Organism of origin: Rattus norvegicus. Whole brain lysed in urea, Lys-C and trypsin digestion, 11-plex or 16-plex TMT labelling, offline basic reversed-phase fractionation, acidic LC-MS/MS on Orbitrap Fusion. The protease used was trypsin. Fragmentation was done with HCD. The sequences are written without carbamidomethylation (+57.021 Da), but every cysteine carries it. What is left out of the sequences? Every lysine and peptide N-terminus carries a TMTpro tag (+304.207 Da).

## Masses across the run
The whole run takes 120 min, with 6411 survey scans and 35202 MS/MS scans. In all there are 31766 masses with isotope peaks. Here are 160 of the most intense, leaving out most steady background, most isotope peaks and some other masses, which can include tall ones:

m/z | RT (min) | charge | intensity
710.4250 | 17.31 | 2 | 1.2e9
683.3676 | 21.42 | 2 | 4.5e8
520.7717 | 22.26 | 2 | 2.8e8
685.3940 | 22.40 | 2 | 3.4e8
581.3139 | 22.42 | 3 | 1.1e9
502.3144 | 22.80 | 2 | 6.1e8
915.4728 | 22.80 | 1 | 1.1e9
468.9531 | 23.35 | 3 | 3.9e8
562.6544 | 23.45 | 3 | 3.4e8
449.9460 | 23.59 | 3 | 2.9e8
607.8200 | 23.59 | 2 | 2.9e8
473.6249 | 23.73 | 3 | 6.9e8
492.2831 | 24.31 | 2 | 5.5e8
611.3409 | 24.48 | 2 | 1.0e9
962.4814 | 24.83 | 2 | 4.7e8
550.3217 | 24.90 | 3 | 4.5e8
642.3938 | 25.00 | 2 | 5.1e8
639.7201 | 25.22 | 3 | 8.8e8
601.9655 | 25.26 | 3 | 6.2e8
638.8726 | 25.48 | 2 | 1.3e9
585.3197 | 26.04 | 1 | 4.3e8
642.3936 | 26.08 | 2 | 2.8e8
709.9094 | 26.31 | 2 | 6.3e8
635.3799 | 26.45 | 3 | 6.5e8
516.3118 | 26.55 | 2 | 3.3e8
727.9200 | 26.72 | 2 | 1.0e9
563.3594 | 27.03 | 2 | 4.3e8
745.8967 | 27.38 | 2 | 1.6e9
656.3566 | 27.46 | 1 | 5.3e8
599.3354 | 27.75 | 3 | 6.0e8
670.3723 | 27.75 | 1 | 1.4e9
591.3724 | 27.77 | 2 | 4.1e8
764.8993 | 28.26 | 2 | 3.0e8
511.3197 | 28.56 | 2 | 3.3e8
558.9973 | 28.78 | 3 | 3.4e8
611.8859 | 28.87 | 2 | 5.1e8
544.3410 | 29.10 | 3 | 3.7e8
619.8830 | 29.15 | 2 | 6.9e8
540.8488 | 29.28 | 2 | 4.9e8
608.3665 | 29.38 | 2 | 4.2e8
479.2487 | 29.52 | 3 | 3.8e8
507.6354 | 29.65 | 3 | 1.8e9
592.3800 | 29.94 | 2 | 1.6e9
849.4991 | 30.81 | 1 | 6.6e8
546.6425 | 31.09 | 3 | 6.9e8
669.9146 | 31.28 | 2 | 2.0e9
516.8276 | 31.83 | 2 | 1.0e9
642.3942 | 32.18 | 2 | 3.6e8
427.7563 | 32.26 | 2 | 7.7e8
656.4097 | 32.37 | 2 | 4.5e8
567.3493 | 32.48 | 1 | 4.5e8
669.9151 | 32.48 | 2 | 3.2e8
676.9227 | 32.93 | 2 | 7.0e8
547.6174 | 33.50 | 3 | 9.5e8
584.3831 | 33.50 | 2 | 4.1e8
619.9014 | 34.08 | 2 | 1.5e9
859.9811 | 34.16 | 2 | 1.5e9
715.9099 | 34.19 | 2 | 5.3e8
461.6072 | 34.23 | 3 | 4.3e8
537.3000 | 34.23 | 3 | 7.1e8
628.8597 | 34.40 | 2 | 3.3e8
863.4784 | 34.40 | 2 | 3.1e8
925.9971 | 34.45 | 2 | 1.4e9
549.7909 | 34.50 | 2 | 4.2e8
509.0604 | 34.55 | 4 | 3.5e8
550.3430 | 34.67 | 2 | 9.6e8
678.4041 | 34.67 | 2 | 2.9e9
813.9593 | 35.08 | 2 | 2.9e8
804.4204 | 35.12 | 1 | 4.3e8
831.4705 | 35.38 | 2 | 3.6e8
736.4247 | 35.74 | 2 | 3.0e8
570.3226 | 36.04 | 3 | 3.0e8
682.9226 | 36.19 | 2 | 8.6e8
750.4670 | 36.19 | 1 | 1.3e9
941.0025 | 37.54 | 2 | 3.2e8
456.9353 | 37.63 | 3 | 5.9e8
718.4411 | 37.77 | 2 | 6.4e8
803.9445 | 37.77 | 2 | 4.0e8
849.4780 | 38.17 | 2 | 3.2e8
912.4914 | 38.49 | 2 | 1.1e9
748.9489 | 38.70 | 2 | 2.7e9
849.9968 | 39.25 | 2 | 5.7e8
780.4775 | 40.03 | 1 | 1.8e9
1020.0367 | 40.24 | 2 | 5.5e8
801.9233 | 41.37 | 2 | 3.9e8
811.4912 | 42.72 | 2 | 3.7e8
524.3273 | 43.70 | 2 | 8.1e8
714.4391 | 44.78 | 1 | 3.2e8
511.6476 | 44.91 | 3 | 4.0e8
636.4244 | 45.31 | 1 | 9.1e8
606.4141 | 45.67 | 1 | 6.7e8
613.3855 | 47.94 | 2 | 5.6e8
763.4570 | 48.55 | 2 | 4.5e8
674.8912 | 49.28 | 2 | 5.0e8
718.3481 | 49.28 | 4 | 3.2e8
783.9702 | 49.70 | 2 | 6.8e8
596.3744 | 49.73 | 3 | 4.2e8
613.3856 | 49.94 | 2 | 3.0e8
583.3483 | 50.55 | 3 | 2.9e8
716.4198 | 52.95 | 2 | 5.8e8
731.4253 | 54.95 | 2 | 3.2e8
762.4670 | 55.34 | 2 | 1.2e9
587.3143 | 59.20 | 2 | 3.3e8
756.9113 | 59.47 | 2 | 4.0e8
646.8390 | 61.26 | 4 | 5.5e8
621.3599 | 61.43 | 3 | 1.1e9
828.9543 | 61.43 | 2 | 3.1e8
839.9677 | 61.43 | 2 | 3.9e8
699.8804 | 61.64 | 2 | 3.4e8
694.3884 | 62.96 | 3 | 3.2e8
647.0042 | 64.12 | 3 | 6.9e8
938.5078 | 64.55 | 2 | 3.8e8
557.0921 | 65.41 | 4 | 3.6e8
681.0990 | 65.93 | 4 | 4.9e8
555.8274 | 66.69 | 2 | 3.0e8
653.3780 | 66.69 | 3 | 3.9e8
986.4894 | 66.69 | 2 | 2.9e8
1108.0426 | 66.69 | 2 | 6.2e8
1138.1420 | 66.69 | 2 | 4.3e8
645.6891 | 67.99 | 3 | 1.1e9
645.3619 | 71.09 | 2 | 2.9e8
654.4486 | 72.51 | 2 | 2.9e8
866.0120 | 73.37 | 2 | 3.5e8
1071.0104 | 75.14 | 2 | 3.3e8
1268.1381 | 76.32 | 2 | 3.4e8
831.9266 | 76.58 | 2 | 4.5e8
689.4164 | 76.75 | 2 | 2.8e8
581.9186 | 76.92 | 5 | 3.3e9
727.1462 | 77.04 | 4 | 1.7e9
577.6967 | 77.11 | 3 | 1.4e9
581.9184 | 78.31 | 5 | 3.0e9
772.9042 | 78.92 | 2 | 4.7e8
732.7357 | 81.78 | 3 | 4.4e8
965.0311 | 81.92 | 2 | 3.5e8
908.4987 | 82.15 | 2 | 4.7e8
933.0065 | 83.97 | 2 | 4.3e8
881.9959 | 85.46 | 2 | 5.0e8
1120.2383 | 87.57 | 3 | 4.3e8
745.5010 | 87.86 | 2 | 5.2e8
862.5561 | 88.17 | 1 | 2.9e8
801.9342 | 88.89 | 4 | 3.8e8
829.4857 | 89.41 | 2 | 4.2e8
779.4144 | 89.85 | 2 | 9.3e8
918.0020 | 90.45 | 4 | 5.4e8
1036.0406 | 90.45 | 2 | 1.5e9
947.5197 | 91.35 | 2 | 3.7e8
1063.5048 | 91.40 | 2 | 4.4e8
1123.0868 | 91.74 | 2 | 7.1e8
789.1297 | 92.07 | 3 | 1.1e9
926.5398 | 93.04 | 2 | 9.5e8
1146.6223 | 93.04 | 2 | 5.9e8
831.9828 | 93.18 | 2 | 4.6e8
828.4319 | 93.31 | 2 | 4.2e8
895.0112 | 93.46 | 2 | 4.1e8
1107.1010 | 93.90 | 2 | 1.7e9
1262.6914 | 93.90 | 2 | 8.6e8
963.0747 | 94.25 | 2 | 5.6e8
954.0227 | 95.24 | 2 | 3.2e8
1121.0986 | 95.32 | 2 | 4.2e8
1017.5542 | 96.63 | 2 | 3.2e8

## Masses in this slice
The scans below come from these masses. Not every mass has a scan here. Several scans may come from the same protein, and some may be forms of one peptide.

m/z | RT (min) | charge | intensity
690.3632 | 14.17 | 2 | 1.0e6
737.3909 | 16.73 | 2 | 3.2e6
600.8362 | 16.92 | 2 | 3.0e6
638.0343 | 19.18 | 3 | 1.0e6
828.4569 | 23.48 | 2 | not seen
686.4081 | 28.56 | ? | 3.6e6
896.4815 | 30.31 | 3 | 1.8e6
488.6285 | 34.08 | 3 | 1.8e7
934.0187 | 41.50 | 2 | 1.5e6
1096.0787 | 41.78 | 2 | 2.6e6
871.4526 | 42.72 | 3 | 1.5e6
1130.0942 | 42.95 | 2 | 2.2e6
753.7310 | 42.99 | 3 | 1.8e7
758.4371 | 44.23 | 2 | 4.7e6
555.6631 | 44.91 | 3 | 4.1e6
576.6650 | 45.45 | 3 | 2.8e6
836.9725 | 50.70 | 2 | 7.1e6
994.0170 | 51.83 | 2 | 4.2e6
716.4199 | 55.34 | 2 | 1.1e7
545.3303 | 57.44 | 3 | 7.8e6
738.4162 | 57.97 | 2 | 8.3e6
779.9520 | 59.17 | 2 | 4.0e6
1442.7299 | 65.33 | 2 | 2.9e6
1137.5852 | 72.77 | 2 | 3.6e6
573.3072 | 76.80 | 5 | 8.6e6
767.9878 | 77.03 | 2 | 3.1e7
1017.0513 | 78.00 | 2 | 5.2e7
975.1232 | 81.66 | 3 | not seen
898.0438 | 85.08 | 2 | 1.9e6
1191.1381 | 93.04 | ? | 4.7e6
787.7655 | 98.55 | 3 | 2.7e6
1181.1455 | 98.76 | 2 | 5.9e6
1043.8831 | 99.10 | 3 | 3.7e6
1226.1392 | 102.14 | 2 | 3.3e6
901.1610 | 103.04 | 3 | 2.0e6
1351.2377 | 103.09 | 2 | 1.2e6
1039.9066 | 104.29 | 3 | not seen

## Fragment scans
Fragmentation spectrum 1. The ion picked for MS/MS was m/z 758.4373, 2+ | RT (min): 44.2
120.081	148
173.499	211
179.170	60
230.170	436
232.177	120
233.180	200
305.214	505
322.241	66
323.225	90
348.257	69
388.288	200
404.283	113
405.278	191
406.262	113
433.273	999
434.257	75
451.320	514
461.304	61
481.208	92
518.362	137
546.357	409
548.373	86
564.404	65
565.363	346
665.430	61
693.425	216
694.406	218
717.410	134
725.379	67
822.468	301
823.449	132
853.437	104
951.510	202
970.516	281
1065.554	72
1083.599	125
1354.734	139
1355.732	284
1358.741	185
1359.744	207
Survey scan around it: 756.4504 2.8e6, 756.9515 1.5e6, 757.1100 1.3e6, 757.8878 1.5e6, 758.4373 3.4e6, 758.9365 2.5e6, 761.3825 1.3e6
Assignments: 451.320 is y1, 565.363 is y2, 694.406 is y3, 823.449 is y4, 970.516 is y5, 1083.599 is y6, 433.273 is b1, 546.357 is b2, 693.425 is b3, 822.468 is b4, 951.510 is b5, 1065.554 is b6, 405.278 is a1, 518.362 is a2, 665.430 is a3, 120.081 is imm(F), 305.214 is cleaved tag
Assignment: QIFEENK, probability 0.99
Protein: Transmembrane protein 208 (Tmem208, D4A266)

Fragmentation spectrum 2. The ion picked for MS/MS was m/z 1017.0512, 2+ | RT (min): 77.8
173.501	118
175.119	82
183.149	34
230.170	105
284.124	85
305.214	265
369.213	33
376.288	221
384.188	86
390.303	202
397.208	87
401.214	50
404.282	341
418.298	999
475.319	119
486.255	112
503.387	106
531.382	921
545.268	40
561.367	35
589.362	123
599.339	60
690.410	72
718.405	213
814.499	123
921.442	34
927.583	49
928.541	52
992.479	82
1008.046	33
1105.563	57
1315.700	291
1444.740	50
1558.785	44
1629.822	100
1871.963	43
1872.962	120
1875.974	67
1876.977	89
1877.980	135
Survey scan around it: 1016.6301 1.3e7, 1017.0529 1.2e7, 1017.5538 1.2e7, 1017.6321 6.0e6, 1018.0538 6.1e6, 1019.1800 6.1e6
Assignments: 175.119 is y1, 401.214 is y3, 545.268 is y5, 921.442 is y8, 992.479 is y9, 1105.563 is y10, 1315.700 is y12, 1444.740 is y13, 1558.785 is y14, 1629.822 is y15, 404.282 is b1, 475.319 is b2, 589.362 is b3, 718.405 is b4, 928.541 is b6, 384.188 is y3-NH3, 376.288 is a1, 561.367 is a3, 690.410 is a4, 1008.046 is parent-H2O++, 305.214 is cleaved tag
Assignment: VANEPILAFTQGSPER, probability 0.99
Protein: Delta-1-pyrroline-5-carboxylate dehydrogenase, mitochondrial (Aldh4a1, P0C2X9)

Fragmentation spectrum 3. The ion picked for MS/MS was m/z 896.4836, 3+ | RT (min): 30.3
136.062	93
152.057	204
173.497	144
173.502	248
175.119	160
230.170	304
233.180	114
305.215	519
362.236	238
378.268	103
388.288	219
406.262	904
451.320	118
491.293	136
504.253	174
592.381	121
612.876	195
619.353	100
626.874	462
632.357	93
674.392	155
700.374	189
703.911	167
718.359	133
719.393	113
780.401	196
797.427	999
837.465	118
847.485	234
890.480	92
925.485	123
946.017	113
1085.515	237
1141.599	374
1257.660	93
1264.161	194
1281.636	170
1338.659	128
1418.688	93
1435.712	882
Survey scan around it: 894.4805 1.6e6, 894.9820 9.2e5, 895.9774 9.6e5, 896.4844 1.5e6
Assignments: 175.119 is y1, 504.253 is y4, 700.374 is y6, 797.427 is y7, 925.485 is y8, 1085.515 is y9, 1281.636 is y11, 1338.659 is y12, 1435.712 is y13, 718.359 is y13++, 1141.599 is y18++, 406.262 is b1, 632.357 is b3, 719.393 is b4, 626.874 is b6++, 703.911 is b8++, 946.017 is b12++, 780.401 is y7-NH3, 1418.688 is y13-NH3, 378.268 is a1, 890.480 is parent-H2O+++, 847.485 is internal-PESTK, 305.215 is cleaved tag
Assignment: TPESTKPGPVCQPPVSQNR, probability 0.99
Protein: Ankrd40 protein (Ankrd40, A0A9K3Y7U6)

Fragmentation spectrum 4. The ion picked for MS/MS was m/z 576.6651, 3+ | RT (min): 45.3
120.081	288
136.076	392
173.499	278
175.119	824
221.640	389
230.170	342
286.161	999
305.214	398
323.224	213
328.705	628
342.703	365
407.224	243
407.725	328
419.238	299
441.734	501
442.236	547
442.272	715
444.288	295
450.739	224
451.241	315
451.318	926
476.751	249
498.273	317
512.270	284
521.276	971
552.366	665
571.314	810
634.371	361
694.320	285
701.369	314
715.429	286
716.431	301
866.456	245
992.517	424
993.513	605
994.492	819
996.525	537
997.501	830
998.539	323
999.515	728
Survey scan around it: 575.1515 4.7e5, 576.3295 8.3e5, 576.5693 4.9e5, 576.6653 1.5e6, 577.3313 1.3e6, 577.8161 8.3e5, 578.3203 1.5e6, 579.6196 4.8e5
Assignments: 451.318 is y1, 552.366 is y2, 715.429 is y3, 442.272 is b1, 221.640 is b1++, 571.314 is b2, 286.161 is b2++, 342.703 is b3++, 407.224 is b4++, 450.739 is b5++, 441.734 is b5-H2O++, 498.273 is b6-H2O++, 136.076 is imm(Y), 305.214 is cleaved tag, 442.236 is b5-H2O++ iso1
Assignment: HEIESLYTK, probability 0.99
Protein: Serine/threonine-protein kinase WNK1 (Wnk1, Q9JIH7)

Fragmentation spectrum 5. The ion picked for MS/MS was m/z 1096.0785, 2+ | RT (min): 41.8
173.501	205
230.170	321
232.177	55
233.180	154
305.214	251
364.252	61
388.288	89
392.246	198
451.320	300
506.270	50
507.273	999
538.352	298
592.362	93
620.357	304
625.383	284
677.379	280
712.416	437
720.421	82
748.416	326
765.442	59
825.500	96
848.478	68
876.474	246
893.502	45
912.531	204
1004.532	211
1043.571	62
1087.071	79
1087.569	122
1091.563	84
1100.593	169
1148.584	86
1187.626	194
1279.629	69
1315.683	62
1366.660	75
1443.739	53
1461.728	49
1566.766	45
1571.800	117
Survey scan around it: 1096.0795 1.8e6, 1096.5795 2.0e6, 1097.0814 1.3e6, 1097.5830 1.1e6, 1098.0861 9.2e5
Assignments: 451.320 is y1, 538.352 is y2, 625.383 is y3, 712.416 is y4, 825.500 is y5, 912.531 is y6, 1043.571 is y7, 1100.593 is y8, 1187.626 is y9, 1315.683 is y10, 1443.739 is y11, 1571.800 is y13, 392.246 is b1, 507.273 is b2, 620.357 is b3, 677.379 is b4, 748.416 is b5, 876.474 is b6, 1004.532 is b7, 1091.563 is b8, 1148.584 is b9, 1279.629 is b10, 1366.660 is b11, 1566.766 is b13, 1461.728 is b12-H2O, 364.252 is a1, 592.362 is a3, 720.421 is a5, 848.478 is a6, 1087.071 is parent-H2O++, 1087.569 is parent-NH3++, 305.214 is cleaved tag
Assignment: SDIGAQQSGMSLSSSK, probability 0.99
Protein: Septin (Septin8, A0A0G2K7G7)

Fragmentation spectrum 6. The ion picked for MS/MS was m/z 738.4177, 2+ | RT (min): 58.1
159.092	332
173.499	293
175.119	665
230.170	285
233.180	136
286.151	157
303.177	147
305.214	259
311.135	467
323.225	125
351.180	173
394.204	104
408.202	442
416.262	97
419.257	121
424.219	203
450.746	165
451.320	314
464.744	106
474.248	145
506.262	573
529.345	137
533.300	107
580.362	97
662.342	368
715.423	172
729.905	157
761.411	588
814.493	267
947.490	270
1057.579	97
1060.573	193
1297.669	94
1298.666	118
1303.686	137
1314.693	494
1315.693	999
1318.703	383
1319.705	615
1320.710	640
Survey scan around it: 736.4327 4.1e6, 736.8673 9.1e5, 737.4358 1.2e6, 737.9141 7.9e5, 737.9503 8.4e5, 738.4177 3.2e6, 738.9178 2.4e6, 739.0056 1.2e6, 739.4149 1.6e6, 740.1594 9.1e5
Assignments: 175.119 is y1, 303.177 is y2, 416.262 is y3, 529.345 is y4, 715.423 is y5, 814.493 is y6, 1057.579 is y8, 419.257 is b1, 533.300 is b2, 662.342 is b3, 761.411 is b4, 947.490 is b5, 1060.573 is b6, 286.151 is y2-NH3, 729.905 is parent-NH3++, 159.092 is imm(W), 305.214 is cleaved tag
Assignment: NNEVWLIQR, probability 0.99
Protein: Heme-binding protein 2 (Hebp2, A6JPA3)

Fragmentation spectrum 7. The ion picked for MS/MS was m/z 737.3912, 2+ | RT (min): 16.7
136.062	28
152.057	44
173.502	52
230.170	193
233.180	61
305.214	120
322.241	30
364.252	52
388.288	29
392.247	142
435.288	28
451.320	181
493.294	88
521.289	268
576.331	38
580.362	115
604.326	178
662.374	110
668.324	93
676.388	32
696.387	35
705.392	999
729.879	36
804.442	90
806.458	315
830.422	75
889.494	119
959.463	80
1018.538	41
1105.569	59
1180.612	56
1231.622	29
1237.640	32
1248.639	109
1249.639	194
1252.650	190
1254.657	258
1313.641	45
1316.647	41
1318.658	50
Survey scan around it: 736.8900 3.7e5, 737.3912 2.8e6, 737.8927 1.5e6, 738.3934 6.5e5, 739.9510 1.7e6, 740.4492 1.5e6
Assignments: 451.320 is y1, 580.362 is y2, 806.458 is y4, 392.247 is b1, 521.289 is b2, 668.324 is b3, 889.494 is y5-CH4SO, 1018.538 is y6-CH4SO, 604.326 is b3-CH4SO, 830.422 is b5-CH4SO, 959.463 is b6-CH4SO, 364.252 is a1, 493.294 is a2, 705.392 is parent-CH4SO++, 305.214 is cleaved tag
Assignment: SEM(ox)PEEK, probability 0.99
Protein: Isoform XA of Plasma membrane calcium-transporting ATPase 4 (Atp2b4, Q64542-2) (or a close relative)

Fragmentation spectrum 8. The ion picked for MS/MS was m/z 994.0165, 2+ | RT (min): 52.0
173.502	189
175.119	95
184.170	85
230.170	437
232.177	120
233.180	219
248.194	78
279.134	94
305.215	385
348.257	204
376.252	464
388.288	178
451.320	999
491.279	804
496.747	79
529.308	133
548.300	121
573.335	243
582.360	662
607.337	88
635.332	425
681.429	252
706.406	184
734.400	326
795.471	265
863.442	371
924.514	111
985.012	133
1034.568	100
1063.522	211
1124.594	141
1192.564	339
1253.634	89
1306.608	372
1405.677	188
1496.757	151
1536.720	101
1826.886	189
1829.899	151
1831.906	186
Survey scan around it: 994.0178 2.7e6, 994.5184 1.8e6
Assignments: 451.320 is y1, 582.360 is y2, 681.429 is y3, 795.471 is y4, 924.514 is y5, 1124.594 is y7, 1253.634 is y8, 1496.757 is y11, 376.252 is b1, 491.279 is b2, 548.300 is b3, 635.332 is b4, 734.400 is b5, 863.442 is b6, 1063.522 is b8, 1192.564 is b9, 1306.608 is b10, 1405.677 is b11, 1536.720 is b12, 348.257 is a1, 607.337 is a4, 706.406 is a5, 985.012 is parent-H2O++, 305.215 is cleaved tag
Assignment: ADGSVEEAENVMK, probability 0.99
Protein: Spectrin repeat containing nuclear envelope protein 1 (Syne1, A0ABK0LEP2)

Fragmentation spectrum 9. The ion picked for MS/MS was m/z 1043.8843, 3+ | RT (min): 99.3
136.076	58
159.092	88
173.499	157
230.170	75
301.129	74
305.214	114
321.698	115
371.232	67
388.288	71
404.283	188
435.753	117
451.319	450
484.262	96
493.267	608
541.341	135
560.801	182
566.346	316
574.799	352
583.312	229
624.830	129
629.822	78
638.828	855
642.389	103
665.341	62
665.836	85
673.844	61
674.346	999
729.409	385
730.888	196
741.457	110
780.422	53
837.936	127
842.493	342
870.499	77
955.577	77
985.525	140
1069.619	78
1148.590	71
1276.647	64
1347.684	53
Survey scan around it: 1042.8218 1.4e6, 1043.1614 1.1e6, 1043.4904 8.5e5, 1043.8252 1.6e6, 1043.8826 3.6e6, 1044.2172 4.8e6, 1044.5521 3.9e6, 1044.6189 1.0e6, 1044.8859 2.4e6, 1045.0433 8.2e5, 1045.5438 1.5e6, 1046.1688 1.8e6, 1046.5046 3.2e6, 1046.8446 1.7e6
Assignments: 451.319 is y1, 566.346 is y2, 729.409 is y3, 842.493 is y4, 955.577 is y5, 1069.619 is y6, 404.283 is b1, 541.341 is b2, 642.389 is b3, 321.698 is b3++, 741.457 is b4, 371.232 is b4++, 870.499 is b5, 435.753 is b5++, 985.525 is b6, 493.267 is b6++, 1148.590 is b7, 574.799 is b7++, 1276.647 is b8, 638.828 is b8++, 1347.684 is b9, 674.346 is b9++, 730.888 is b10++, 780.422 is b11++, 837.936 is b12++, 484.262 is b6-H2O++, 629.822 is b8-H2O++, 665.341 is b9-H2O++, 665.836 is b9-NH3++, 301.129 is internal-WN, 136.076 is imm(Y), 159.092 is imm(W), 305.214 is cleaved tag
Assignment: VHTVEDYQAIVDAEWNILYDK, probability 0.99
Protein: T-complex protein 1 subunit eta (Cct7, A0A8I6AR12)

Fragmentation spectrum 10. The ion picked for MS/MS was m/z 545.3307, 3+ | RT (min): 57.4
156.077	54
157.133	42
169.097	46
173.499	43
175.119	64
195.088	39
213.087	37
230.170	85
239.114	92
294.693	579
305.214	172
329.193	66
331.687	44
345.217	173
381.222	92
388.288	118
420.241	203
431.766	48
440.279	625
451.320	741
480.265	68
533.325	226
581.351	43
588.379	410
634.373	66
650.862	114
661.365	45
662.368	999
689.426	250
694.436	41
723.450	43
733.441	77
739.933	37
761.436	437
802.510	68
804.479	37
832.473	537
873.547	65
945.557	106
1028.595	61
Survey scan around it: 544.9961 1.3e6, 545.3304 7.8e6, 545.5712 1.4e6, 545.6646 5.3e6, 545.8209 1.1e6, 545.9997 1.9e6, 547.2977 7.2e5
Assignments: 451.320 is y1, 588.379 is y2, 294.693 is y2++, 689.426 is y3, 345.217 is y3++, 802.510 is y4, 873.547 is y5, 420.241 is b1, 533.325 is b2, 662.368 is b3, 761.436 is b4, 832.473 is b5, 945.557 is b6, 1028.595 is b7-H2O, 634.373 is a3, 733.441 is a4, 804.479 is a5, 239.114 is internal-TH, 305.214 is cleaved tag
Assignment: DLEVALTHK, probability 0.99
Protein: MIA SH3 domain ER export factor 3 (Mia3, A0ABK0LMS4)

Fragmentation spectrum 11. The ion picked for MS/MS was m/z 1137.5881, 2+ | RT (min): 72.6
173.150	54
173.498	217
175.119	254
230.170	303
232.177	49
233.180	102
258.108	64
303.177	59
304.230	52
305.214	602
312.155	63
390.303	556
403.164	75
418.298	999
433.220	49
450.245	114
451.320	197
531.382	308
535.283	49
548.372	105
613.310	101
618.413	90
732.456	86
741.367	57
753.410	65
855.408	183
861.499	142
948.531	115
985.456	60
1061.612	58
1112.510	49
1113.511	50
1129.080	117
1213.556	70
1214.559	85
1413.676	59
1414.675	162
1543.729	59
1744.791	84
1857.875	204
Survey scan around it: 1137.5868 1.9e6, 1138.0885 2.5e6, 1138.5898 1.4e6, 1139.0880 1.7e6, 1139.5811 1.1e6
Assignments: 175.119 is y1, 303.177 is y2, 450.245 is y3, 613.310 is y4, 741.367 is y5, 855.408 is y6, 1112.510 is y8, 1213.556 is y9, 1413.676 is y11, 418.298 is b1, 531.382 is b2, 618.413 is b3, 732.456 is b4, 861.499 is b5, 948.531 is b6, 1061.612 is b7, 433.220 is y3-NH3, 390.303 is a1, 1129.080 is parent-NH3++, 258.108 is internal-QE, 305.214 is cleaved tag, 1113.511 is y8 iso1, 1214.559 is y9 iso1
Assignment: ILSNESLTQENQYFQR, probability 0.99
Protein: Protein-arginine deiminase type-2 (Padi2, P20717)

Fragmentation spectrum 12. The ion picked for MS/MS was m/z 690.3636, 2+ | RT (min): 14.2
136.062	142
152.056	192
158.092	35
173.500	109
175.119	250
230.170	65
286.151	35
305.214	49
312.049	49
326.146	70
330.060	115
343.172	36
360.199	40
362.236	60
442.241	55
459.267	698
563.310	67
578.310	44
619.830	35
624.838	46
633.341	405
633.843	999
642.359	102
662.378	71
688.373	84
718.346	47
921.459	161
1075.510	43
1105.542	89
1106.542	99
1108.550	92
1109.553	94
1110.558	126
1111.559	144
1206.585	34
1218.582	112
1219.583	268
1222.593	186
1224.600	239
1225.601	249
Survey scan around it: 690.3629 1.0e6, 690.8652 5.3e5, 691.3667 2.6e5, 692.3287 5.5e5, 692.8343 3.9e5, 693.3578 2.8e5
Assignments: 175.119 is y1, 360.199 is y3, 459.267 is y4, 718.346 is y7, 362.236 is b1, 563.310 is b4, 662.378 is b5, 921.459 is b8, 158.092 is y1-NH3, 286.151 is y2-NH3, 343.172 is y3-NH3, 442.241 is y4-NH3, 305.214 is cleaved tag
Assignment: GGGSVGSDVGQR, probability 0.99
Protein: Potassium channel subfamily T member 1 (Kcnt1, Q9Z258)

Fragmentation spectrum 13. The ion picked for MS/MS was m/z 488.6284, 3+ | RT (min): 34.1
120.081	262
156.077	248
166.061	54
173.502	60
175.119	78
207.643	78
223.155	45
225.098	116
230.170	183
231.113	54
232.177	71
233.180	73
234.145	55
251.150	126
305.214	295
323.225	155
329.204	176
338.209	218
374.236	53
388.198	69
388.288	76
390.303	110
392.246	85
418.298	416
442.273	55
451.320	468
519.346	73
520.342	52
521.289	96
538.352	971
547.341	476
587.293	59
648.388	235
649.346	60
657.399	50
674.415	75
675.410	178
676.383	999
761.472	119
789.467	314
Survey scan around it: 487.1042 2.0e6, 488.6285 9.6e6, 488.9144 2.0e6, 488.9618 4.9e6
Assignments: 451.320 is y1, 538.352 is y2, 675.410 is y3, 338.209 is y3++, 418.298 is b1, 547.341 is b2, 676.383 is b3, 789.467 is b4, 520.342 is y2-H2O, 657.399 is y3-H2O, 329.204 is y3-H2O++, 390.303 is a1, 519.346 is a2, 648.388 is a3, 761.472 is a4, 223.155 is internal-LH-CO, 225.098 is internal-HS, 251.150 is internal-LH, 305.214 is cleaved tag
Assignment: LEELHSK, probability 0.60; IEEIHSK, probability 0.35
I/L variants: identical fragment masses.
Protein: Spectrin repeat containing nuclear envelope protein 1 (Syne1, A0ABK0LEP2)

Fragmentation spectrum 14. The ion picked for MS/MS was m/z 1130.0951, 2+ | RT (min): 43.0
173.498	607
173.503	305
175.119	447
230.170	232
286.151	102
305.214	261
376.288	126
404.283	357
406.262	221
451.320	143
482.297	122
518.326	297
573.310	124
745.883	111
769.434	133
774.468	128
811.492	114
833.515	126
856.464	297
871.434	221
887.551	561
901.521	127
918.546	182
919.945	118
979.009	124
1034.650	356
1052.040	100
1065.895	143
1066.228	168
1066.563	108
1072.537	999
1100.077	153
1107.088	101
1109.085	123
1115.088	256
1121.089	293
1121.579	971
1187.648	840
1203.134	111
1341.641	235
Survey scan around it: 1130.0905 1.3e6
Assignments: 175.119 is y1, 573.310 is y6, 769.434 is y8, 856.464 is y9, 1072.537 is y11, 1341.641 is y14, 871.434 is y17++, 404.283 is b1, 518.326 is b2, 918.546 is b5, 1187.648 is b8, 745.883 is b11++, 979.009 is b17++, 286.151 is y2-NH3, 919.945 is y18-NH3++, 901.521 is b5-NH3, 376.288 is a1, 1121.089 is parent-H2O++, 1121.579 is parent-NH3++, 305.214 is cleaved tag
Assignment: VNPFRPGDSESPVAAGAQR, probability 0.99
Protein: Zyxin (Zyx, D4A7U1)

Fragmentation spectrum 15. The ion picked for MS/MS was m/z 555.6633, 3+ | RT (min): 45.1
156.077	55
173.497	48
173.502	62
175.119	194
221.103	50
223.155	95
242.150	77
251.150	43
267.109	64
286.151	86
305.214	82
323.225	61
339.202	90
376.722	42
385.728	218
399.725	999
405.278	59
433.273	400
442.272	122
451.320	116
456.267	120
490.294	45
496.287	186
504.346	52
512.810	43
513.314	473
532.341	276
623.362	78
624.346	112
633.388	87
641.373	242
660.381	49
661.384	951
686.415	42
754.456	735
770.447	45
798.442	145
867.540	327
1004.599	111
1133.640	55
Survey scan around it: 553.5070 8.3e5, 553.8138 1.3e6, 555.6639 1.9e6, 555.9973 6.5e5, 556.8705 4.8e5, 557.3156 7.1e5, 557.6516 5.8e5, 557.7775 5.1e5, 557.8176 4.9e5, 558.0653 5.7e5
Assignments: 175.119 is y1, 513.314 is y4, 641.373 is y5, 754.456 is y6, 867.540 is y7, 1004.599 is y8, 1133.640 is y9, 433.273 is b1, 532.341 is b2, 661.384 is b3, 798.442 is b4, 399.725 is b4++, 456.267 is b5++, 512.810 is b6++, 286.151 is y2-NH3, 496.287 is y4-NH3, 624.346 is y5-NH3, 405.278 is a1, 504.346 is a2, 633.388 is a3, 770.447 is a4, 223.155 is internal-HI-CO, 242.150 is internal-IQ, 251.150 is internal-HI, 267.109 is internal-EH, 339.202 is internal-IQP, 305.214 is cleaved tag
Assignment: QVEHIIQPLQR, probability 0.99
Protein: Spectrin repeat containing nuclear envelope protein 1 (Syne1, A0ABK0LEP2)

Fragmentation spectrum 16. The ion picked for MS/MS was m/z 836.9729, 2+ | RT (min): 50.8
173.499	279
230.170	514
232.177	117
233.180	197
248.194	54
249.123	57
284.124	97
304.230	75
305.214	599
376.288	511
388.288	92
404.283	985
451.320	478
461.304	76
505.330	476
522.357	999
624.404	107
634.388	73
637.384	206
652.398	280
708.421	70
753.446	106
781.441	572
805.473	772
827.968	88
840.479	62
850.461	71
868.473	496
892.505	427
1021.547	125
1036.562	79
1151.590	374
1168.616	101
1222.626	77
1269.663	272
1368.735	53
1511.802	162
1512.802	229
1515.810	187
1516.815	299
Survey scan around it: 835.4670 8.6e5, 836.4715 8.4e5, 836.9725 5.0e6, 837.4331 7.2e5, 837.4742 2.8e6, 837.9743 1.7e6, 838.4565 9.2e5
Assignments: 451.320 is y1, 522.357 is y2, 505.330 is b2, 652.398 is b3, 753.446 is b4, 840.479 is b5, 634.388 is b3-H2O, 624.404 is a3, 827.968 is parent-H2O++, 305.214 is cleaved tag
Assignment: SIFTSHSSAK, probability 0.75
Protein: Replication termination factor 2 (Rtf2, Q3T1J8), if the peptide is right

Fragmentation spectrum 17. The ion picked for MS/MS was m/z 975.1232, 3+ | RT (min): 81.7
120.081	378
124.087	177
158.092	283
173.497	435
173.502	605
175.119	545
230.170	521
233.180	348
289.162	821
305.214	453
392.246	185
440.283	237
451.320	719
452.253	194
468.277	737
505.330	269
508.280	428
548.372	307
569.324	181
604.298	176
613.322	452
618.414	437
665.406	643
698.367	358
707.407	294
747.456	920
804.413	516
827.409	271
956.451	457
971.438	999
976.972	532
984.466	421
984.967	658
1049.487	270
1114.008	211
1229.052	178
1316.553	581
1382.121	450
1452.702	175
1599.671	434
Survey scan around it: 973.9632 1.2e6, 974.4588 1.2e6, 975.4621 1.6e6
Assignments: 175.119 is y1, 289.162 is y3, 971.438 is y8, 1316.553 is y11, 1599.671 is y14, 984.466 is y17++, 468.277 is b1, 569.324 is b2, 698.367 is b3, 827.409 is b4, 956.451 is b5, 613.322 is b7++, 804.413 is b11++, 976.972 is b14++, 158.092 is y1-NH3, 440.283 is a1, 120.081 is imm(F), 305.214 is cleaved tag, 984.967 is y17++ iso1
Assignment: YTEEELRVPADETDFVCFEGGR, probability 0.90
Protein: MIA SH3 domain ER export factor 3 (Mia3, A0ABK0LMS4)

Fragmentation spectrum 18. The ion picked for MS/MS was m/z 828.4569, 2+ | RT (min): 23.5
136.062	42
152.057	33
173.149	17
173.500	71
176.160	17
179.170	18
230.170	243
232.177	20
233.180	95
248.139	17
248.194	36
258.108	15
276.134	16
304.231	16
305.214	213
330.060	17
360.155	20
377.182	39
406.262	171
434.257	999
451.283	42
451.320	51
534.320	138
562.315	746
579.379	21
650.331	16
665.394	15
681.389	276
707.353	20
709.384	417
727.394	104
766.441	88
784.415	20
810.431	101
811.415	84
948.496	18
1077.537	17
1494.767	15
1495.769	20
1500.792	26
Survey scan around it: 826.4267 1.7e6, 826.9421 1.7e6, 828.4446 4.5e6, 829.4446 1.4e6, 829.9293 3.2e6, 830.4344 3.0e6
Assignments: 451.320 is y1, 579.379 is y2, 434.257 is b1, 650.331 is b3, 707.353 is b4, 948.496 is b6, 1077.537 is b7, 406.262 is a1, 305.214 is cleaved tag
Assignment: ESEGLQEQK, probability 0.99
Protein: Testis expressed gene 10 (Predicted) (Tex10, A6KJF4)

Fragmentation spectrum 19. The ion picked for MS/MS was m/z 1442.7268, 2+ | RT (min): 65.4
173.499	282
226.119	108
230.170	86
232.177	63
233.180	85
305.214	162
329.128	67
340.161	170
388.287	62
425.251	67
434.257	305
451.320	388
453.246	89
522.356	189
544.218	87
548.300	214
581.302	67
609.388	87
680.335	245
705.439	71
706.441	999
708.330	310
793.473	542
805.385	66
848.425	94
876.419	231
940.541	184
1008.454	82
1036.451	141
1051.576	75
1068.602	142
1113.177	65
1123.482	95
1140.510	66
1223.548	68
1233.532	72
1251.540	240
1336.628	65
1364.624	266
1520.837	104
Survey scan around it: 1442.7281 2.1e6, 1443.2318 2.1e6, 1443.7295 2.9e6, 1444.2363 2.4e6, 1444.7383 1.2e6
Assignments: 451.320 is y1, 522.356 is y2, 609.388 is y3, 706.441 is y4, 793.473 is y5, 940.541 is y6, 1068.602 is y7, 1520.837 is y11, 434.257 is b1, 548.300 is b2, 708.330 is b3, 805.385 is b4, 876.419 is b5, 1036.451 is b6, 1123.482 is b7, 1251.540 is b8, 1364.624 is b9, 1051.576 is y7-NH3, 1233.532 is b8-H2O, 680.335 is a3, 848.425 is a5, 1008.454 is a6, 1223.548 is a8, 1336.628 is a9, 226.119 is internal-PQ, 329.128 is internal-CPA, 340.161 is internal-PQN, 453.246 is internal-LPQN, 544.218 is internal-PACSQ, 581.302 is internal-PQNIQ, 305.214 is cleaved tag
Assignment: ENCPACSQLPQNIQFSPSAK, probability 0.99
Protein: NEDD8-activating enzyme E1 catalytic subunit (Uba3, Q99MI7)

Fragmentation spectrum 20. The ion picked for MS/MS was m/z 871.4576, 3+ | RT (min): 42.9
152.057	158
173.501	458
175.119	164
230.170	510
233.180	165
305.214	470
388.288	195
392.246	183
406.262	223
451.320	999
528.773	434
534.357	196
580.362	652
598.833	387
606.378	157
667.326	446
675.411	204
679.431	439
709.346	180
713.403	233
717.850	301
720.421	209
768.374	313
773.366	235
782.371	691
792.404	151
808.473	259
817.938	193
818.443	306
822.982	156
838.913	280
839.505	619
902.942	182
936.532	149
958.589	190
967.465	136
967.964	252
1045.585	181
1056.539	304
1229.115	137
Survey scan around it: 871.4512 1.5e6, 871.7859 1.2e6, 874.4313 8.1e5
Assignments: 451.320 is y1, 580.362 is y2, 679.431 is y3, 808.473 is y4, 936.532 is y5, 675.411 is b3, 1056.539 is b6, 528.773 is b6++, 667.326 is b8++, 717.850 is b9++, 782.371 is b10++, 838.913 is b11++, 902.942 is b12++, 967.465 is b13++, 773.366 is b10-H2O++, 305.214 is cleaved tag, 967.964 is b13++ iso1
Assignment: VRDHEDYNTELQEVEK, probability 0.90
Protein: Spectrin repeat containing nuclear envelope protein 1 (Syne1, A0ABK0LEP2)

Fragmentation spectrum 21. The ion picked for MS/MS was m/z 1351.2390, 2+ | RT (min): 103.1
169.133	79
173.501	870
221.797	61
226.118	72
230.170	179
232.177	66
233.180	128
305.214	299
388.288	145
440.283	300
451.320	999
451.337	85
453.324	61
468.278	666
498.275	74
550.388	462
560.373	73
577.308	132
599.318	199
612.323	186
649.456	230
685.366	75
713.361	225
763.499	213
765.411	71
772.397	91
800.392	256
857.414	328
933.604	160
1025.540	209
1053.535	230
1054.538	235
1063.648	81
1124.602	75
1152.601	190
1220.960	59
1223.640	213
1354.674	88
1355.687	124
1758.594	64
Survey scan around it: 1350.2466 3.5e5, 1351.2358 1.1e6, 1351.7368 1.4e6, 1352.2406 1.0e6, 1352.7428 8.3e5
Assignments: 451.320 is y1, 550.388 is y2, 649.456 is y3, 763.499 is y4, 933.604 is y6, 468.278 is b1, 599.318 is b2, 713.361 is b3, 800.392 is b4, 857.414 is b5, 1053.535 is b7, 1152.601 is b8, 1223.640 is b9, 1354.674 is b10, 440.283 is a1, 685.366 is a3, 772.397 is a4, 1025.540 is a7, 1124.602 is a8, 498.275 is internal-PVVAM, 305.214 is cleaved tag, 1054.538 is b7 iso1, 1355.687 is b10 iso1
Assignment: YMNSGPVVAMVWEGLNVVK, probability 0.99
Protein: Nucleoside diphosphate kinase B (Nme2, P19804)

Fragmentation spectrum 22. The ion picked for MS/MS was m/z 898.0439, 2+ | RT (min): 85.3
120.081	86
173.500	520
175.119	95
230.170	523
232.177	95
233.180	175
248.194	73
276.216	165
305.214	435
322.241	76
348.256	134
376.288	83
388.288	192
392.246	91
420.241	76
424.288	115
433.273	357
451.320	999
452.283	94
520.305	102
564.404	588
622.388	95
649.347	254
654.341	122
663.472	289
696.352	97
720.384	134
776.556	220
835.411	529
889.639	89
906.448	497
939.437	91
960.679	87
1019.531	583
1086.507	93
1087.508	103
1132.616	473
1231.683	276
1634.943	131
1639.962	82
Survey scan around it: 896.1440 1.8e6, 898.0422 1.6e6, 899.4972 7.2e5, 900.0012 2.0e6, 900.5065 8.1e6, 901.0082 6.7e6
Assignments: 451.320 is y1, 564.404 is y2, 663.472 is y3, 776.556 is y4, 889.639 is y5, 960.679 is y6, 433.273 is b1, 520.305 is b2, 649.347 is b3, 720.384 is b4, 835.411 is b5, 906.448 is b6, 1019.531 is b7, 1132.616 is b8, 1231.683 is b9, 305.214 is cleaved tag
Assignment: QSEADALLVLK, probability 0.99
Protein: Spectrin repeat containing nuclear envelope protein 1 (Syne1, A0ABK0LEP2)

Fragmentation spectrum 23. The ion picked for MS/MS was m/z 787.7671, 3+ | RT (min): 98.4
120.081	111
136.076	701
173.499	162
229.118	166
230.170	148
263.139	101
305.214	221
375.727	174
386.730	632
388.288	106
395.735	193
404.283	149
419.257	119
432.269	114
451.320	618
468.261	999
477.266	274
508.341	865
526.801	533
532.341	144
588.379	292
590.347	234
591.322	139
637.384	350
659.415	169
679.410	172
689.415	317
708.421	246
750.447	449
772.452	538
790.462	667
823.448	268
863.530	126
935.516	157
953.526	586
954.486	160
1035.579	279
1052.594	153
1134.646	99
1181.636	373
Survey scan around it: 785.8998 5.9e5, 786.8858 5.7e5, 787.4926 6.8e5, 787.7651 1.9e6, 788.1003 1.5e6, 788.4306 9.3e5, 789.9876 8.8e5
Assignments: 451.320 is y1, 508.341 is y2, 637.384 is y3, 708.421 is y4, 823.448 is y5, 954.486 is y6, 591.322 is y13+++, 404.283 is b1, 590.347 is b3, 689.415 is b4, 790.462 is b5, 953.526 is b6, 1052.594 is b7, 1181.636 is b8, 772.452 is b5-H2O, 935.516 is b6-H2O, 229.118 is internal-EV, 263.139 is internal-YV, 136.076 is imm(Y), 305.214 is cleaved tag
Assignment: VGEVTYVELLMDAEGK, probability 0.99
Protein: Heterogeneous nuclear ribonucleoprotein M (Hnrnpm, Q62826)

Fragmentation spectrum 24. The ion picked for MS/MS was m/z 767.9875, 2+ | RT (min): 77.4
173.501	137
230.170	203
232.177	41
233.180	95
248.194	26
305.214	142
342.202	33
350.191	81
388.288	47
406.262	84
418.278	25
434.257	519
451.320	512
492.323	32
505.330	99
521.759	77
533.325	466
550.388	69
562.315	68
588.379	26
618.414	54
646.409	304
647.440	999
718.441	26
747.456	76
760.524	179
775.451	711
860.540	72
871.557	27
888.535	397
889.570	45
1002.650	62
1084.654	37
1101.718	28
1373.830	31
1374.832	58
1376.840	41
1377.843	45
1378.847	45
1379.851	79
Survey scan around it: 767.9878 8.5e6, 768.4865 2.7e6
Assignments: 451.320 is y1, 550.388 is y2, 647.440 is y3, 760.524 is y4, 889.570 is y5, 1002.650 is y6, 1101.718 is y7, 434.257 is b1, 533.325 is b2, 646.409 is b3, 775.451 is b4, 888.535 is b5, 1084.654 is b7, 871.557 is y5-H2O, 406.262 is a1, 505.330 is a2, 618.414 is a3, 747.456 is a4, 860.540 is a5, 342.202 is internal-VIE, 305.214 is cleaved tag
Assignment: EVIELPVK, probability 0.99
Protein: 26S proteasome regulatory subunit 8 (Psmc5, P62198)

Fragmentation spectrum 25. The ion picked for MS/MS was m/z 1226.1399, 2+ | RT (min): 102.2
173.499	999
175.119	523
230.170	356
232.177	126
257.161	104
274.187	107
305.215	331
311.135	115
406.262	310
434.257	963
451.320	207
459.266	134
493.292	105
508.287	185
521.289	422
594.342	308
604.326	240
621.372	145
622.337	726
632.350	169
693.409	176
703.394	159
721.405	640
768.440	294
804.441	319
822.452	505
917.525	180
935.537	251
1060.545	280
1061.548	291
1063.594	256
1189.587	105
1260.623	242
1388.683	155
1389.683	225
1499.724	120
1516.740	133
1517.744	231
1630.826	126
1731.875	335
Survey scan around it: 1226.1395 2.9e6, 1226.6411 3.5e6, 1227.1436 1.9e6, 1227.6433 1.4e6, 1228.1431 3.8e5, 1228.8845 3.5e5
Assignments: 175.119 is y1, 274.187 is y2, 508.287 is y4, 621.372 is y5, 768.440 is y6, 1060.545 is y8, 1189.587 is y9, 1260.623 is y10, 1388.683 is y11, 1516.740 is y12, 434.257 is b1, 521.289 is b2, 622.337 is b3, 721.405 is b4, 822.452 is b5, 935.537 is b6, 1063.594 is b7, 257.161 is y2-NH3, 1499.724 is y12-NH3, 604.326 is b3-H2O, 703.394 is b4-H2O, 804.441 is b5-H2O, 917.525 is b6-H2O, 406.262 is a1, 493.292 is a2, 594.342 is a3, 693.409 is a4, 305.215 is cleaved tag, 1061.548 is y8 iso1, 1389.683 is y11 iso1, 1517.744 is y12 iso1
Assignment: ESTVTLQQAEYEFLSFVR, probability 0.99
Protein: Oligoribonuclease, mitochondrial (Rexo2, Q5U1X1)

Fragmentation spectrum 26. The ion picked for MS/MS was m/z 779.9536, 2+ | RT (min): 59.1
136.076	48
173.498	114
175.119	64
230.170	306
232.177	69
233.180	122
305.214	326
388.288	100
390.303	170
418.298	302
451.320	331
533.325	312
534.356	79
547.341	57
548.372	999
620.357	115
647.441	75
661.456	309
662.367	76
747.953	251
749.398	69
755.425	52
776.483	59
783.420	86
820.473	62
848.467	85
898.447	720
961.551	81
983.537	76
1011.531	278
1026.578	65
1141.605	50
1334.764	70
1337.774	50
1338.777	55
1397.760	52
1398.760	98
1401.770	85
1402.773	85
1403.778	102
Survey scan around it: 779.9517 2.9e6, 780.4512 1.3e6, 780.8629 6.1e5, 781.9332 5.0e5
Assignments: 451.320 is y1, 1141.605 is y7, 418.298 is b1, 547.341 is b2, 662.367 is b3, 749.398 is b4, 848.467 is b5, 961.551 is b6, 534.356 is y2-CH4SO, 647.441 is y3-CH4SO, 390.303 is a1, 820.473 is a5, 747.953 is parent-CH4SO++, 305.214 is cleaved tag
Assignment: LEDSVLM(ox)K, probability 0.99
Protein: Rho GTPase-activating protein 21 (Arhgap21, A0A8I6GDA1)

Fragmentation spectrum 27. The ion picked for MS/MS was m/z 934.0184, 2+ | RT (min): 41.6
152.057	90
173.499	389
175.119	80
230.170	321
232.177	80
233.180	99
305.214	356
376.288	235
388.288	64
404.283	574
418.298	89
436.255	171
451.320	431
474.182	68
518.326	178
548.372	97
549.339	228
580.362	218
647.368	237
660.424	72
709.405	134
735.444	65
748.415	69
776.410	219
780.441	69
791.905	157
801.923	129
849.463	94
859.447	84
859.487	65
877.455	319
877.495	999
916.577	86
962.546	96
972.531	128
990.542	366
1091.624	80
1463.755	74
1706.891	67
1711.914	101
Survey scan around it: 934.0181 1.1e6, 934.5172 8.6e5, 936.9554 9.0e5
Assignments: 451.320 is y1, 580.362 is y2, 709.405 is y3, 780.441 is y4, 877.495 is y5, 1091.624 is y7, 1463.755 is y10, 404.283 is b1, 518.326 is b2, 647.368 is b3, 776.410 is b4, 877.455 is b5, 990.542 is b6, 859.487 is y5-H2O, 859.447 is b5-H2O, 972.531 is b6-H2O, 376.288 is a1, 748.415 is a4, 849.463 is a5, 962.546 is a6, 474.182 is internal-NEET, 305.214 is cleaved tag
Assignment: VNEETLPAEEK, probability 0.99
Protein: Spectrin repeat containing nuclear envelope protein 1 (Syne1, A0ABK0LEP2)

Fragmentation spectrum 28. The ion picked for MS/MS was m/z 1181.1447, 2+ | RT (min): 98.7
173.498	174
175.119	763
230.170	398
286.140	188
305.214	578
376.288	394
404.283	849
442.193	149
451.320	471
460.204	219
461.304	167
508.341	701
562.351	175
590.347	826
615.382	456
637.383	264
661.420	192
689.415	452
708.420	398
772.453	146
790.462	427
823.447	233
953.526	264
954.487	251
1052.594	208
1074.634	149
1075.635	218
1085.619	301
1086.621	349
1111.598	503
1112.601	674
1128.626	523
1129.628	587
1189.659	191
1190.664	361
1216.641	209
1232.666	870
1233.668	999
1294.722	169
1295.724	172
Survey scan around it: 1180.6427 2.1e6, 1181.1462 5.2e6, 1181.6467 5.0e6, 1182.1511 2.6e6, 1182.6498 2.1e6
Same neutral mass as scan 23, in a different charge state and at about the same time. The peaks in common include that scan's b6, b7, y1, y2, y3, y4, y5 and y6.
Assignments: 451.320 is y1, 508.341 is y2, 637.383 is y3, 708.420 is y4, 823.447 is y5, 954.487 is y6, 404.283 is b1, 461.304 is b2, 590.347 is b3, 689.415 is b4, 790.462 is b5, 953.526 is b6, 1052.594 is b7, 1294.722 is b9, 772.453 is b5-H2O, 376.288 is a1, 562.351 is a3, 661.420 is a4, 286.140 is internal-GEV, 305.214 is cleaved tag, 1295.724 is b9 iso1
Assignment: VGEVTYVELLMDAEGK, probability 0.99
Protein: Heterogeneous nuclear ribonucleoprotein M (Hnrnpm, Q62826)

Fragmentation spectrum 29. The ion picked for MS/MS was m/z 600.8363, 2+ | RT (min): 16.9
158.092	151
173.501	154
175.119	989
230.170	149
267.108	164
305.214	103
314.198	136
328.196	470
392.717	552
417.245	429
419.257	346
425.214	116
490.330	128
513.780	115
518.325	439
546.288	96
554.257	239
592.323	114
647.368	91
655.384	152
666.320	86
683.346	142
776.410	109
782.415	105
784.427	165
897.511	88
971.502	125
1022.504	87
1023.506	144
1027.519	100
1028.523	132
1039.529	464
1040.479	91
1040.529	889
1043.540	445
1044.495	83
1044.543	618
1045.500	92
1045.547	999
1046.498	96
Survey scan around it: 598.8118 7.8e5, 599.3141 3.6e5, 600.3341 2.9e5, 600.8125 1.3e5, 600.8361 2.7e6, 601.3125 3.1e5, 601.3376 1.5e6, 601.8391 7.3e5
Assignments: 175.119 is y1, 417.245 is y3, 546.288 is y4, 683.346 is y5, 782.415 is y6, 419.257 is b1, 518.325 is b2, 655.384 is b3, 784.427 is b4, 392.717 is b4++, 897.511 is b5, 513.780 is b6++, 158.092 is y1-NH3, 666.320 is y5-NH3, 490.330 is a2, 592.323 is parent-NH3++, 267.108 is internal-HE, 305.214 is cleaved tag
Assignment: NVHELER, probability 0.99
Protein: Myosin heavy chain 14 (Myh14, A0A8I6A9A3)

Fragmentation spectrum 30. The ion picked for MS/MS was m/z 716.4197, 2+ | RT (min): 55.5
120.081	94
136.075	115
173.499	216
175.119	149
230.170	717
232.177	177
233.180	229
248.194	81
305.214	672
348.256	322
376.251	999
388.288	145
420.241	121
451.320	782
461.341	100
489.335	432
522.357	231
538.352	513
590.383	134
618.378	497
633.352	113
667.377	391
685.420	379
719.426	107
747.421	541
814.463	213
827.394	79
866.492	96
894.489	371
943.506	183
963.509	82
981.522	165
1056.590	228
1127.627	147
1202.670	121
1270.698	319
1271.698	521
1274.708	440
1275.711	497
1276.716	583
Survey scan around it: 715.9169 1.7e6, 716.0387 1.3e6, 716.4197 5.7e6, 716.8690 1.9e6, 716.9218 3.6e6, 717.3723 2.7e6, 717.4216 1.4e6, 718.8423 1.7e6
Assignments: 451.320 is y1, 522.357 is y2, 685.420 is y3, 814.463 is y4, 943.506 is y5, 1056.590 is y6, 376.251 is b1, 489.335 is b2, 618.378 is b3, 747.421 is b4, 981.522 is b6, 963.509 is b6-H2O, 348.256 is a1, 461.341 is a2, 590.383 is a3, 719.426 is a4, 136.075 is imm(Y), 305.214 is cleaved tag
Assignment: AIEEYAK, probability 0.99
Protein: FYVE, RhoGEF and PH domain containing 6 (Fgd6, A0A0G2K7L6)

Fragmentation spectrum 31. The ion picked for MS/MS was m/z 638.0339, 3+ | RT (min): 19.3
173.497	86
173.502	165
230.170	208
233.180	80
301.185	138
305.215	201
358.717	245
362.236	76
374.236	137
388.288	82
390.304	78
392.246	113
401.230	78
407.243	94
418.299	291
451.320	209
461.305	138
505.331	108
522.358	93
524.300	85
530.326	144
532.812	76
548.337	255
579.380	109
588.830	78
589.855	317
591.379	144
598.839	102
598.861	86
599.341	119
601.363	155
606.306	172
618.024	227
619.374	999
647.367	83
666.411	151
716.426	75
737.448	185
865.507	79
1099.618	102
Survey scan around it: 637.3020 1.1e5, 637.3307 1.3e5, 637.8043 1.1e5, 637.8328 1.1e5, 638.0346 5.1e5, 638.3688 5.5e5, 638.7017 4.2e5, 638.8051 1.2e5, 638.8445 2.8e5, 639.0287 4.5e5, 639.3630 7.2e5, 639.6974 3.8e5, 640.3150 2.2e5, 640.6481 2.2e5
Assignments: 451.320 is y1, 522.358 is y2, 579.380 is y3, 666.411 is y4, 737.448 is y5, 865.507 is y6, 1099.618 is y8, 598.839 is y9++, 647.367 is y10++, 362.236 is b1, 461.305 is b2, 548.337 is b3, 619.374 is b4, 716.426 is b5, 524.300 is b8++, 505.331 is y2-NH3, 530.326 is b3-H2O, 601.363 is b4-H2O, 591.379 is a4, 305.215 is cleaved tag, 599.341 is y9++ iso1
Assignment: GVSAPPPHQASGAK, probability 0.99
Protein: Sorting nexin (Snx18, D3ZZ38)

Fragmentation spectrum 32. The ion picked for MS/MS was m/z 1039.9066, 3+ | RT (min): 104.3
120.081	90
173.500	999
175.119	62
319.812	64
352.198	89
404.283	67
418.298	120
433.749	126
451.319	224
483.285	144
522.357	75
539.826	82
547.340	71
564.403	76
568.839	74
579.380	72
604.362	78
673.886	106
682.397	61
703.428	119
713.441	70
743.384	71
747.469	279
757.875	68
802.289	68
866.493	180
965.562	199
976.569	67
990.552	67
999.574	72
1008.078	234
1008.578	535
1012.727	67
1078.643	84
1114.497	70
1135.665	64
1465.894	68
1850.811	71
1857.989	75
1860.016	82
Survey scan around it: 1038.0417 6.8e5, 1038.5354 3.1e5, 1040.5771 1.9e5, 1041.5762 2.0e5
Assignments: 451.319 is y1, 522.357 is y2, 579.380 is y3, 747.469 is y5, 976.569 is y8, 404.283 is b1, 604.362 is b3, 703.428 is b4, 866.493 is b5, 965.562 is b6, 1078.643 is b7, 1135.665 is b8
Assignment: VEAVYVLGTQLWTDVYSAAPAGAK, probability 0.99
Protein: Protein-arginine deiminase type-2 (Padi2, P20717)

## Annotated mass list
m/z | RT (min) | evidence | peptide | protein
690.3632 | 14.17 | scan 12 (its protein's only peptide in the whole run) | GGGSVGSDVGQR | Kcnt1 (rests on one peptide)
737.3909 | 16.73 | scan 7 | SEM(ox)PEEK | Atp2b4 (or a close relative)
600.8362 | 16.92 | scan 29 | NVHELER | Myh14
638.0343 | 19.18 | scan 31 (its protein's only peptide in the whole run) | GVSAPPPHQASGAK | Snx18 (rests on one peptide)
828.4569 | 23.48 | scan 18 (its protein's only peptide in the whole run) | ESEGLQEQK | Tex10 (rests on one peptide)
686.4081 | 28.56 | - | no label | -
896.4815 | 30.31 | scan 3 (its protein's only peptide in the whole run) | TPESTKPGPVCQPPVSQNR | Ankrd40 (rests on one peptide)
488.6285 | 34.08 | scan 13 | LEELHSK (I or L uncertain) | Syne1
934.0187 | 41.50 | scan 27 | VNEETLPAEEK | Syne1
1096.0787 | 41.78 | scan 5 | SDIGAQQSGMSLSSSK | Septin8
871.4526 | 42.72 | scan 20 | VRDHEDYNTELQEVEK | Syne1
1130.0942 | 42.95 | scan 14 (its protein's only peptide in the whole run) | VNPFRPGDSESPVAAGAQR | Zyx (rests on one peptide)
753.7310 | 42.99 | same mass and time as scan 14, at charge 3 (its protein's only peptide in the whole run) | VNPFRPGDSESPVAAGAQR | Zyx (rests on one peptide)
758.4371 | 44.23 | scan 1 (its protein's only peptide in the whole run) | QIFEENK | Tmem208 (rests on one peptide)
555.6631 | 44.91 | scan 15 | QVEHIIQPLQR | Syne1
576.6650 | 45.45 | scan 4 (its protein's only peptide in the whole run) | HEIESLYTK | Wnk1 (rests on one peptide)
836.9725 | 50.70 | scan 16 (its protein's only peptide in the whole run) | SIFTSHSSAK (uncertain) | Rtf2, if the peptide is right (rests on one peptide)
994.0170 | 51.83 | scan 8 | ADGSVEEAENVMK | Syne1
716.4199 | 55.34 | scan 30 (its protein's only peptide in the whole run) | AIEEYAK | Fgd6 (rests on one peptide)
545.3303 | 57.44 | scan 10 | DLEVALTHK | Mia3
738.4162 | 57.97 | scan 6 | NNEVWLIQR | Hebp2
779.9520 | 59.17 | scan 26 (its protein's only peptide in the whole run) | LEDSVLM(ox)K | Arhgap21 (rests on one peptide)
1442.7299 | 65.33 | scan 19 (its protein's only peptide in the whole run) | ENCPACSQLPQNIQFSPSAK | Uba3 (rests on one peptide)
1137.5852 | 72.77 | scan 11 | ILSNESLTQENQYFQR | Padi2
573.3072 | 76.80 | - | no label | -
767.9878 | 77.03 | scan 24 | EVIELPVK | Psmc5
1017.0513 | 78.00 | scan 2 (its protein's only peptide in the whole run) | VANEPILAFTQGSPER | Aldh4a1 (rests on one peptide)
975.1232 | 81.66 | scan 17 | YTEEELRVPADETDFVCFEGGR | Mia3
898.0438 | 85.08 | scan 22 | QSEADALLVLK | Syne1
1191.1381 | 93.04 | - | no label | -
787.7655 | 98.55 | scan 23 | VGEVTYVELLMDAEGK | Hnrnpm
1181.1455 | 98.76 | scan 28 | VGEVTYVELLMDAEGK | Hnrnpm
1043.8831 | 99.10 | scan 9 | VHTVEDYQAIVDAEWNILYDK | Cct7
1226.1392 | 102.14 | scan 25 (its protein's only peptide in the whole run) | ESTVTLQQAEYEFLSFVR | Rexo2 (rests on one peptide)
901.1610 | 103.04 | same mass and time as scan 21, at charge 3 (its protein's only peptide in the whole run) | YMNSGPVVAMVWEGLNVVK | Nme2 (rests on one peptide)
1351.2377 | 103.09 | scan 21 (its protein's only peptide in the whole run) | YMNSGPVVAMVWEGLNVVK | Nme2 (rests on one peptide)
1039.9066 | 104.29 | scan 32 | VEAVYVLGTQLWTDVYSAAPAGAK | Padi2

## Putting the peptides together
- Scans 8, 13, 15, 20, 22 and 27: 6 peptides of Spectrin repeat containing nuclear envelope protein 1 (Syne1, A0ABK0LEP2). These scans cover residues 354-364, 563-575, 1958-1968, 2239-2245, 3909-3924 and 4792-4802 of its 8820 residues.
- Scans 10 and 17: 2 peptides of MIA SH3 domain ER export factor 3 (Mia3, A0ABK0LMS4). These scans cover residues 108-129 and 1456-1464 of its 1968 residues.
- Scans 11 and 32: 2 peptides of Protein-arginine deiminase type-2 (Padi2, P20717). These scans cover residues 15-38 and 531-546 of its 665 residues.